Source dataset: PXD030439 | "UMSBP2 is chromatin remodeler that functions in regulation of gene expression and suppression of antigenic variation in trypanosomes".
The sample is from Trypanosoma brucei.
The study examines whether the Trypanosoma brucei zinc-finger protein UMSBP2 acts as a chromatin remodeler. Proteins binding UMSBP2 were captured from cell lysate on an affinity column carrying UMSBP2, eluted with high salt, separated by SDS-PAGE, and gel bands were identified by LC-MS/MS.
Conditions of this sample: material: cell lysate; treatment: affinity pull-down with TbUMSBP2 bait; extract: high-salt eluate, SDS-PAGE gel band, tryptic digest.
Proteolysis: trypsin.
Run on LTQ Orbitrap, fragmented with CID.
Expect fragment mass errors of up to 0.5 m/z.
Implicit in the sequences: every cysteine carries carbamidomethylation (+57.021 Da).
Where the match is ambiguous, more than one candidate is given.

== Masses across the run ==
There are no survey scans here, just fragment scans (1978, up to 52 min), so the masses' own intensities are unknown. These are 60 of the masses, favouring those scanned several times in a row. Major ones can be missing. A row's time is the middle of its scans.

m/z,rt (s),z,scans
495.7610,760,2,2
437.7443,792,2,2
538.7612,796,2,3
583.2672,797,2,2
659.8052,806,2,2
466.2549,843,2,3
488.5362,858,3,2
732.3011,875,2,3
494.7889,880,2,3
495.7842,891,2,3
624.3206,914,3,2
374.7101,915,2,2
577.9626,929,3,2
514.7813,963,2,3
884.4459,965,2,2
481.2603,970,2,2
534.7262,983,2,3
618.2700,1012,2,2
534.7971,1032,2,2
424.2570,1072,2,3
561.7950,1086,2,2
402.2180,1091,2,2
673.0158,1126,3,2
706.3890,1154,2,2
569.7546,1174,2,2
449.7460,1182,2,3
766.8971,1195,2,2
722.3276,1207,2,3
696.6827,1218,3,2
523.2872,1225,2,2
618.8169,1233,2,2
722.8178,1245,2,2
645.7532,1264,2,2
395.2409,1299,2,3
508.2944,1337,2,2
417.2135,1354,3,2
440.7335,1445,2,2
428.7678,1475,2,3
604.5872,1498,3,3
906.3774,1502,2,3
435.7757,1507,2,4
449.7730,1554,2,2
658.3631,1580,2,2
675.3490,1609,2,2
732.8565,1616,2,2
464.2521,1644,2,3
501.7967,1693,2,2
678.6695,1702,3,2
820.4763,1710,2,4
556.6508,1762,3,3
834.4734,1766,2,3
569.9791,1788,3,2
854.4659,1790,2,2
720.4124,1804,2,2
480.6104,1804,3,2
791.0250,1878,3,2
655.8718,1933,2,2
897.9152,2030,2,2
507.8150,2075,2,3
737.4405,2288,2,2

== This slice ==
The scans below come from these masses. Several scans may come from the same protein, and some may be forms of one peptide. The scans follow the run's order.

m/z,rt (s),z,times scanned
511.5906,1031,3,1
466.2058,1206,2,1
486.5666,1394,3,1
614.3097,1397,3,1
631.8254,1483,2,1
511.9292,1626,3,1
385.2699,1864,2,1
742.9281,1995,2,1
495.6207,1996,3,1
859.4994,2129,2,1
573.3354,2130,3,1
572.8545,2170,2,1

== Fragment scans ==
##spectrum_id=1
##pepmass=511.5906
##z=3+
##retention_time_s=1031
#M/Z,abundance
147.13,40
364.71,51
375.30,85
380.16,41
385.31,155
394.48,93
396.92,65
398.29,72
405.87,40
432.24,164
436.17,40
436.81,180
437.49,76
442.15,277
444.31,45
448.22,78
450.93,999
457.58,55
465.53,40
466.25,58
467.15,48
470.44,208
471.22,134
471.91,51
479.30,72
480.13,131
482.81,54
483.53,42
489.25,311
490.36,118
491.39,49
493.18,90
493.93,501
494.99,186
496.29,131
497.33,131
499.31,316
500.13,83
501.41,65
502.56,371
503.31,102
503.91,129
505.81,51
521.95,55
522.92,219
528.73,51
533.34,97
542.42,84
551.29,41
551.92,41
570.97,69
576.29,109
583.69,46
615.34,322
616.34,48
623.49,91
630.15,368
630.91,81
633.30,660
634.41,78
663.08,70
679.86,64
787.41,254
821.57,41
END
Hits: unidentified

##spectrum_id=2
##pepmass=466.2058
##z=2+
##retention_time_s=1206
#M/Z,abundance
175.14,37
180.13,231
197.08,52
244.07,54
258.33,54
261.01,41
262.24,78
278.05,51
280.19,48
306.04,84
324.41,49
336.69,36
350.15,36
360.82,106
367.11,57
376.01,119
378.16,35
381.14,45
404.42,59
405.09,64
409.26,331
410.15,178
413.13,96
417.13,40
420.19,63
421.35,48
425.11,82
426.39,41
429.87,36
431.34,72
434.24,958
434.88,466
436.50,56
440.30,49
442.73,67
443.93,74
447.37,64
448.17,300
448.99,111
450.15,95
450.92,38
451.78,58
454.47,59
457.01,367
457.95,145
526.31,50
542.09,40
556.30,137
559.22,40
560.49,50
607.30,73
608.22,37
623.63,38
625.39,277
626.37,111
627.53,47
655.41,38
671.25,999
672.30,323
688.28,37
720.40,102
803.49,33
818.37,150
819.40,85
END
Hits: {"LM[Oxidation]DM[Oxidation]FSR": "near certain, 99%"}
Source protein: Probable eukaryotic initiation factor 4A (Tb10.61.2130, Q388E8)
Interpreted peaks: 671.25 [y5], 457.01 [prec-H2O^2], 409.26 [y3], 672.30 [y5 M+1], 818.37 [y6], 556.30 [y4], 819.40 [y6 M+1], 262.24 [y2], 175.14 [y1]

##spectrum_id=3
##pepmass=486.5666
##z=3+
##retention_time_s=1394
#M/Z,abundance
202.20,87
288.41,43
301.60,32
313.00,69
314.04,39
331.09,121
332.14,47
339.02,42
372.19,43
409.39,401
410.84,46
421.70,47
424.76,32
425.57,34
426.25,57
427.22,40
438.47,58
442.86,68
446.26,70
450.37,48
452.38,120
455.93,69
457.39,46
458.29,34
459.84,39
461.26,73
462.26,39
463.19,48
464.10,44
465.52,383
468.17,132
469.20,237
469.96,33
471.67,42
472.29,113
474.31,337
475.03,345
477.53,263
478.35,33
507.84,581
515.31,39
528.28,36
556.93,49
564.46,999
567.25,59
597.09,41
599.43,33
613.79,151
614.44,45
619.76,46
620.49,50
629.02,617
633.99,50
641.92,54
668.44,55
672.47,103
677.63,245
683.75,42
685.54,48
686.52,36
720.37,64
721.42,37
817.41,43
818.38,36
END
Hits: {"NSELACVSIHGDR": "near certain, 99%"}
Source protein: Probable eukaryotic initiation factor 4A (Tb10.61.2130, Q388E8)
Interpreted peaks: 564.46 [y10^2], 629.02 [y11^2], 507.84 [y9^2], 331.09 [b3], 472.29 [y8^2], 672.47 [y12^2], 202.20 [b2], 515.31 [b5]

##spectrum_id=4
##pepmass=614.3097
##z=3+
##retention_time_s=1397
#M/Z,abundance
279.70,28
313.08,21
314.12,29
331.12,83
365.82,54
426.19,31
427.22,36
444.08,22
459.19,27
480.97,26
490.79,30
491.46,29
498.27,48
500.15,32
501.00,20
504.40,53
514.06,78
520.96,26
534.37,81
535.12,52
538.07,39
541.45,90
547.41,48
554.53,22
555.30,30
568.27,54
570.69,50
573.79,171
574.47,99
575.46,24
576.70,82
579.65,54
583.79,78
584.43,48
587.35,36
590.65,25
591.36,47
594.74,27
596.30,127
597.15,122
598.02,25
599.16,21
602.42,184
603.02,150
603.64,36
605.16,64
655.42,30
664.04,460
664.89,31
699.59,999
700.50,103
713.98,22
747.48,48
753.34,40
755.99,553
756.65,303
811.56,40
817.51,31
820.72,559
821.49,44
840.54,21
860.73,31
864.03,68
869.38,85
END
Compared with scan 3, the neutral mass is about 383.23 Da heavier. Recurring here: that scan's b3. Moved by the same mass, divided by the ion's charge: scan 3's y8^2 to 664.04 (y11^2 here), y9^2 to 699.59 (y12^2 here), y10^2 to 755.99 (y13^2 here), y11^2 to 820.72 (y14^2 here).
Hits: {"NSELACVSIHGDRVQR": "near certain, 99%"}
Source protein: Probable eukaryotic initiation factor 4A (Tb10.61.2130, Q388E8)
Interpreted peaks: 699.59 [y12^2], 820.72 [y14^2], 755.99 [y13^2], 664.04 [y11^2], 541.45 [y4-NH3 or y14-H2O^3], 331.12 [b3], 576.70 [y15^3 or b11-NH3^2], 534.37 [y9^2], 444.08 [b4]

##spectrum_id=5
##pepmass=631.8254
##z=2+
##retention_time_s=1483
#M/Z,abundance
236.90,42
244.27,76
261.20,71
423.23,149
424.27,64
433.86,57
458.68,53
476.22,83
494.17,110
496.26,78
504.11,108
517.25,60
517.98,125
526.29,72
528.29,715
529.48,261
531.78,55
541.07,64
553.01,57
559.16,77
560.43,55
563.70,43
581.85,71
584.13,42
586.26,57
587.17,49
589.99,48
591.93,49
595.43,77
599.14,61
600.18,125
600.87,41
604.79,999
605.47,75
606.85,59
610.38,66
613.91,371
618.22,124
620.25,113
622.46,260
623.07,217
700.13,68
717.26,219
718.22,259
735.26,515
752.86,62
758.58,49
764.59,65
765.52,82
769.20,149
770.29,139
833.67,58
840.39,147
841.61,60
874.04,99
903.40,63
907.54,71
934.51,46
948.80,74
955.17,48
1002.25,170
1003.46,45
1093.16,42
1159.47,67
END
Hits: {"SGYDAQLPAVNK": "near certain, 99%"}
Source protein: Uncharacterized protein (Tb07.22O10.180, Q57XQ0)
Interpreted peaks: 528.29 [y5], 735.26 [b7], 529.48 [y5 M+1], 718.22 [b7-NH3], 717.26 [b7-H2O], 623.07 [prec-H2O^2], 1002.25 [b10], 423.23 [b4], 769.20 [y7], 840.39 [y8], 494.17 [b5], 476.22 [b5-H2O], 261.20 [y2], 903.40 [b9]

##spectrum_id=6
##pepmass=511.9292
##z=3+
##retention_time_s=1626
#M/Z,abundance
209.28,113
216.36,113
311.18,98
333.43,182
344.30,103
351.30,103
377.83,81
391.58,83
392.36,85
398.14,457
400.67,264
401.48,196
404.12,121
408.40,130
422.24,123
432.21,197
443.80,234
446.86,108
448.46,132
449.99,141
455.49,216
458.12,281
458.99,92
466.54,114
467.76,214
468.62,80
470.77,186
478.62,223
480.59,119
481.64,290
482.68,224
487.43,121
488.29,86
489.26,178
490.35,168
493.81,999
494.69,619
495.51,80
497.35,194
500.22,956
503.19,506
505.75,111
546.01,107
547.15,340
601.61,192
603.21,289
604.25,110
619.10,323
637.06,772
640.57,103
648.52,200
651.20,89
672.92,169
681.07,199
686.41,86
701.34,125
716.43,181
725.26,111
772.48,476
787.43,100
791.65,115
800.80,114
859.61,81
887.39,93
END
Hits: {"SGACQVLVATDVASR": "near certain, 99%"}
Source protein: Probable eukaryotic initiation factor 4A (Tb10.61.2130, Q388E8)
Interpreted peaks: 637.06 [b13^2], 547.15 [y5], 603.21 [b6], 443.80 [b9^2], 432.21 [y4], 601.61 [b12^2], 716.43 [b7], 408.40 [b8^2], 466.54 [y9^2], 604.25 [b6 M+1]

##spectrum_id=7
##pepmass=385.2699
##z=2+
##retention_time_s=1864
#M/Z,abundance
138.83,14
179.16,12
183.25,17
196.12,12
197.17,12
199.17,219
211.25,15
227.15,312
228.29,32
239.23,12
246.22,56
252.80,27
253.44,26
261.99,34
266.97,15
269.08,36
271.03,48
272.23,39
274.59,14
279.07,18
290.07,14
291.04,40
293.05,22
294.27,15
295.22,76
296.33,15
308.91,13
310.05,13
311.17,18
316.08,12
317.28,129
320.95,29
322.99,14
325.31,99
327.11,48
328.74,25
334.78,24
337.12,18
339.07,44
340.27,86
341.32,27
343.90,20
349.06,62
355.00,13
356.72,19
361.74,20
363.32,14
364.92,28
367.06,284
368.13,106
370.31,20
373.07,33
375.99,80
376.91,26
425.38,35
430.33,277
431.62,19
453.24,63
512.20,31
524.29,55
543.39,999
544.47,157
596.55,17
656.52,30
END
Hits: {"LLLLAAR": "very likely, 95%"}
Source protein: Uncharacterized protein (Tb07.22O10.180, Q57XQ0)
Interpreted peaks: 543.39 [y5], 227.15 [b2], 430.33 [y4], 199.17 [a2], 544.47 [y5 M+1], 317.28 [y3], 340.27 [b3], 246.22 [y2], 425.38 [a4], 656.52 [y6], 328.74 [y6^2]

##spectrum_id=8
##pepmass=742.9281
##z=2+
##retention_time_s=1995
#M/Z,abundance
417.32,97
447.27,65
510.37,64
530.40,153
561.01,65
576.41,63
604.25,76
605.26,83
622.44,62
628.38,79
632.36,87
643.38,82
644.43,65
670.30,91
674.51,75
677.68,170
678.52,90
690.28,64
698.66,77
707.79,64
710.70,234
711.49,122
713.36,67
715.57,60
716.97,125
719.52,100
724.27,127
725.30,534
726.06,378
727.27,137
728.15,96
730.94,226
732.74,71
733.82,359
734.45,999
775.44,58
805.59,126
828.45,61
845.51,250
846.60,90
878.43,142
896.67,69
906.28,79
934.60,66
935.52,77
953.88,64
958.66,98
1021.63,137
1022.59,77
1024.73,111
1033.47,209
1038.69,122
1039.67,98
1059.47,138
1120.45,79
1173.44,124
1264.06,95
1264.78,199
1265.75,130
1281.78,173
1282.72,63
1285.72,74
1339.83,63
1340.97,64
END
Hits: {"QALLTLLRENEGK": "near certain, 99%"}
Source protein: Probable eukaryotic initiation factor 4A (Tb10.61.2130, Q388E8)
Interpreted peaks: 733.82 [prec-H2O^2], 845.51 [y7], 1264.78 [b11-NH3], 1281.78 [b11], 530.40 [y9^2], 1059.47 [y9], 1021.63 [b9-NH3], 1265.75 [b11-NH3 M+1], 1038.69 [b9], 1039.67 [b9 M+1], 958.66 [y8], 846.60 [y7 M+1], 643.38 [y11^2], 1022.59 [b9-NH3 M+1], 1285.72 [y11], 447.27 [y4], 1340.97 [y12-NH3 M+1], 510.37 [b5-NH3], 1339.83 [y12-NH3], 1282.72 [b11 M+1], 576.41 [y5], 622.44 [b6-H2O], 828.45 [y7-NH3]

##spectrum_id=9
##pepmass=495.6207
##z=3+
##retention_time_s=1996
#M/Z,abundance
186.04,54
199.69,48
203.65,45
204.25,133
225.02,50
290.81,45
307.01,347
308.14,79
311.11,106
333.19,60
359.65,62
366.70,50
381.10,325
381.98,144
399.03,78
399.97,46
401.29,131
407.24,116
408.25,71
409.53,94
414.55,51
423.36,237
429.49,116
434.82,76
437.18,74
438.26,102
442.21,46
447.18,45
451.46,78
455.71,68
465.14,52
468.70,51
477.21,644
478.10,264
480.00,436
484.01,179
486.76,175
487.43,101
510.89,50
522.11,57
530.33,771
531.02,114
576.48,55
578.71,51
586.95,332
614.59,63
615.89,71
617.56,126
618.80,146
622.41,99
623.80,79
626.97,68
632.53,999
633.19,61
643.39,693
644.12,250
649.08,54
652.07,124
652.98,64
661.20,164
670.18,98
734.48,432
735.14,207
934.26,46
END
Same neutral mass as scan 8, at another charge and at about the same time. Recurring here: that scan's y4, y9^2 and y11^2.
Hits: {"QALLTLLRENEGK": "near certain, 99%"}
Source protein: Probable eukaryotic initiation factor 4A (Tb10.61.2130, Q388E8)
Interpreted peaks: 632.53 [b11-H2O^2], 530.33 [y9^2], 643.39 [y11^2], 480.00 [y8^2], 586.95 [y10^2], 423.36 [y7^2], 204.25 [y2], 429.49 [y11^3], 622.41 [b6-H2O], 670.18 [b12^2 or y12-H2O^2], 333.19 [y3], 366.70 [y6^2], 447.18 [y4]

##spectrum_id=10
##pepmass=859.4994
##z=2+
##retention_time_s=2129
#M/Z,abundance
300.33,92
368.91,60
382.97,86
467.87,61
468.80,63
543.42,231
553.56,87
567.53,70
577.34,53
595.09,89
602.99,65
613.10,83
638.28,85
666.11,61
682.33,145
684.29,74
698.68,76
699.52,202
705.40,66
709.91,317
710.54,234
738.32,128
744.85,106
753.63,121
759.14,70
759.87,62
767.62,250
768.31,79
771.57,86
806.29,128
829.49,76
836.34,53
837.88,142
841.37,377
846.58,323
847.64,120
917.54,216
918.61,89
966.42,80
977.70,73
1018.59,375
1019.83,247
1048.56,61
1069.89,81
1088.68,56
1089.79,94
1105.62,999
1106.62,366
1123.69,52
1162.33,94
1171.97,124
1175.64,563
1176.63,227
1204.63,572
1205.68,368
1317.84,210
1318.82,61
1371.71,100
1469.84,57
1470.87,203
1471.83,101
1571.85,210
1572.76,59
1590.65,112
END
Hits: {"ALDTLVSTAFRPVVTK": "near certain, 99%"}
Source protein: Uncharacterized protein (Tb07.22O10.180, Q57XQ0)
Interpreted peaks: 1105.62 [y10], 1204.63 [y11], 1175.64 [b11], 1018.59 [y9], 1205.68 [y11 M+1], 1106.62 [y10 M+1], 846.58 [y7], 709.91 [y13^2], 767.62 [y14^2], 543.42 [y5], 1176.63 [b11 M+1], 917.54 [y8], 1571.85 [b15], 1317.84 [y12], 1470.87 [b14], 699.52 [y6], 682.33 [b7-H2O], 847.64 [y7 M+1], 1471.83 [b14 M+1], 1371.71 [b13], 300.33 [b3], 918.61 [y8 M+1], 553.56 [y10^2], 829.49 [y7-NH3], 602.99 [y11^2], 1318.82 [y12 M+1], 1572.76 [b15 M+1], 1088.68 [y10-NH3]

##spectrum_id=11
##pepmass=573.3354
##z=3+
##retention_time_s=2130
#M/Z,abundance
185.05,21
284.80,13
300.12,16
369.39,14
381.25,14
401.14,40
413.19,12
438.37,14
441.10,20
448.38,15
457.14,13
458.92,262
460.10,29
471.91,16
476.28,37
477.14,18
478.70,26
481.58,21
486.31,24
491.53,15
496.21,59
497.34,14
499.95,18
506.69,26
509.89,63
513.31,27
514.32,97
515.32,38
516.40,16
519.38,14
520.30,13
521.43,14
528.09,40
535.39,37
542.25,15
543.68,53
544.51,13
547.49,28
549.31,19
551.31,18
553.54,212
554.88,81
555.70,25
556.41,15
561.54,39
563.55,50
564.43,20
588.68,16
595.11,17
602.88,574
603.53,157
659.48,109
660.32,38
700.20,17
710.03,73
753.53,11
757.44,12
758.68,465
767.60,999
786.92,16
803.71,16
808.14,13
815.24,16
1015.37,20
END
Same neutral mass as scan 10, at another charge and at about the same time. Shared peaks include scan 10's y10^2, y11^2, y13^2 and y14^2.
Hits: {"ALDTLVSTAFRPVVTK": "near certain, 99%"}
Source protein: Uncharacterized protein (Tb07.22O10.180, Q57XQ0)
Interpreted peaks: 767.60 [y14^2], 602.88 [y11^2], 758.68 [y14-H2O^2], 553.54 [y10^2], 659.48 [y12^2], 514.32 [b5], 710.03 [y13^2], 509.89 [y9^2], 496.21 [b5-H2O], 401.14 [b4], 515.32 [b5 M+1], 486.31 [a5], 185.05 [b2], 497.34 [b5-H2O M+1]

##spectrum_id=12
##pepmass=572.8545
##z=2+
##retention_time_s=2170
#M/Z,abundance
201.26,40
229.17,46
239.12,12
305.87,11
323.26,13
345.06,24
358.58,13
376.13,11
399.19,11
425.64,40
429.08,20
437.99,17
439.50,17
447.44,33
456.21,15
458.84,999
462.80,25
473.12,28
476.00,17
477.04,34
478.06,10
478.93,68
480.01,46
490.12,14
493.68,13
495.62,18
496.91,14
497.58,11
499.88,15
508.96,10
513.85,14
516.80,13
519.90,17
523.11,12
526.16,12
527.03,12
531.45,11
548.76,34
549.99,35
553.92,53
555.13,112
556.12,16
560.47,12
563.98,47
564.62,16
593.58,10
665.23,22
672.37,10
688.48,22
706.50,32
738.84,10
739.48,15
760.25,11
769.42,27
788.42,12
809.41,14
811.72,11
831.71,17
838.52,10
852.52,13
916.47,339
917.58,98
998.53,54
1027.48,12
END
Hits: {"VEPLLIYAVK": "very likely, 90%"}
Source protein: Uncharacterized protein (Tb07.22O10.180, Q57XQ0)
Interpreted peaks: 458.84 [y8^2], 916.47 [y8], 917.58 [y8 M+1], 998.53 [b9], 563.98 [prec-H2O^2], 706.50 [y6], 688.48 [y6-H2O], 665.23 [b6]

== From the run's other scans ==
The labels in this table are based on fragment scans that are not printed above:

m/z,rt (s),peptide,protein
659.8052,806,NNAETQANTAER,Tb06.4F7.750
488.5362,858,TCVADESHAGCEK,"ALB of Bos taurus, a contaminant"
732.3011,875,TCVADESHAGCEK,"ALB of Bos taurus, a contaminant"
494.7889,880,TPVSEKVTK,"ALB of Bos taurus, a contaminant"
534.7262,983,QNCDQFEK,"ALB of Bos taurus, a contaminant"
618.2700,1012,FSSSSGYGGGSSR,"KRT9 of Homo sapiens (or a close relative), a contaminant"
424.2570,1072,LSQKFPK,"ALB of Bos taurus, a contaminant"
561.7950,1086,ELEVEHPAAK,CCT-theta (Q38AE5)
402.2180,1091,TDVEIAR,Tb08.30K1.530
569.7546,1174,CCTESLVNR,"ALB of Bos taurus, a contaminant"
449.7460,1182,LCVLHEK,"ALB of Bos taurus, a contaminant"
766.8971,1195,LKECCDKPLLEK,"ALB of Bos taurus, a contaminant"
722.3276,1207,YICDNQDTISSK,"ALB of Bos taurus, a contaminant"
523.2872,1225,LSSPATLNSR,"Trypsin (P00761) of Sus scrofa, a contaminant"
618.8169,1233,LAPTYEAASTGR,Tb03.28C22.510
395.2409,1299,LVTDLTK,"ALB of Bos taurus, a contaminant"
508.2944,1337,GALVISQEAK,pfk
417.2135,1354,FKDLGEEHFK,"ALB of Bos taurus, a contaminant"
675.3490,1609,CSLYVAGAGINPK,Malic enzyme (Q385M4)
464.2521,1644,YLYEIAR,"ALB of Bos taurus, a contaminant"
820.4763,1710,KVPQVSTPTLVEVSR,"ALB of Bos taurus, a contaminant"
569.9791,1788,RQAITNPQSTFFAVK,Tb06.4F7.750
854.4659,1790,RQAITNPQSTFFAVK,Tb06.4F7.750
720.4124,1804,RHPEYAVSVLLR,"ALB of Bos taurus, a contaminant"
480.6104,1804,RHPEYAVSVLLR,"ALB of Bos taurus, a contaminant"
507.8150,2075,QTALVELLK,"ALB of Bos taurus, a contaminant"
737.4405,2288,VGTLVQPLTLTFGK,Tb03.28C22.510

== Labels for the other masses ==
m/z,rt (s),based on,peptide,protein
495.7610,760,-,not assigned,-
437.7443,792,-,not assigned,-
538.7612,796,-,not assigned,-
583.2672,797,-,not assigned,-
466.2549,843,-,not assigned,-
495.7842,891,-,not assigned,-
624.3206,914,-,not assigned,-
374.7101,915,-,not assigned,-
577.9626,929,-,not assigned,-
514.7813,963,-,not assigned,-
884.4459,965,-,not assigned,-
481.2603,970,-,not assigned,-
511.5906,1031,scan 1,not assigned,-
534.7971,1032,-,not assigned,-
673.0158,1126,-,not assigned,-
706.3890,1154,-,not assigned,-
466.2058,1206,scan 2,LM[Oxidation]DM[Oxidation]FSR,Probable eukaryotic initiation factor 4A (Q388E8)
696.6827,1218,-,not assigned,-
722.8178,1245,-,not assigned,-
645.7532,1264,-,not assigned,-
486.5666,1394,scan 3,NSELACVSIHGDR,Probable eukaryotic initiation factor 4A (Q388E8)
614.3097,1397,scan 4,NSELACVSIHGDRVQR,Probable eukaryotic initiation factor 4A (Q388E8)
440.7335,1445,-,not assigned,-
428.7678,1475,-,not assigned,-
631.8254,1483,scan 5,SGYDAQLPAVNK,Tb07.22O10.180
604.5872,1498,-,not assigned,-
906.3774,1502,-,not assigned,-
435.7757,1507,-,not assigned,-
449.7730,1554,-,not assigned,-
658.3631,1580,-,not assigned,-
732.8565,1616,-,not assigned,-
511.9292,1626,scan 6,SGACQVLVATDVASR,Probable eukaryotic initiation factor 4A (Q388E8)
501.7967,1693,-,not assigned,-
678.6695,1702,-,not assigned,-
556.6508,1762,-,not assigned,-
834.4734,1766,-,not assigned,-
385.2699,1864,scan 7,LLLLAAR,Tb07.22O10.180
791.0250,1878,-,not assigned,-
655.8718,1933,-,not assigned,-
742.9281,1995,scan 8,QALLTLLRENEGK,Probable eukaryotic initiation factor 4A (Q388E8)
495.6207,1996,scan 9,QALLTLLRENEGK,Probable eukaryotic initiation factor 4A (Q388E8)
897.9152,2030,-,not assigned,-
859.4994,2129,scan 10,ALDTLVSTAFRPVVTK,Tb07.22O10.180
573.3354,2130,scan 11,ALDTLVSTAFRPVVTK,Tb07.22O10.180
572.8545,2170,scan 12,VEPLLIYAVK,Tb07.22O10.180

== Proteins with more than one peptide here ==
- Scans 2, 3, 4, 6, 8 and 9: 5 peptides of Probable eukaryotic initiation factor 4A (Tb10.61.2130, Q388E8). These scans cover residues 297-303, 401-413, 434-449 and 460-474 of its 660 residues.
- Scans 5, 7, 10, 11 and 12: 4 peptides of Uncharacterized protein (Tb07.22O10.180, Q57XQ0). These scans cover residues 184-199, 345-351, 427-436 and 504-515 of its 544 residues.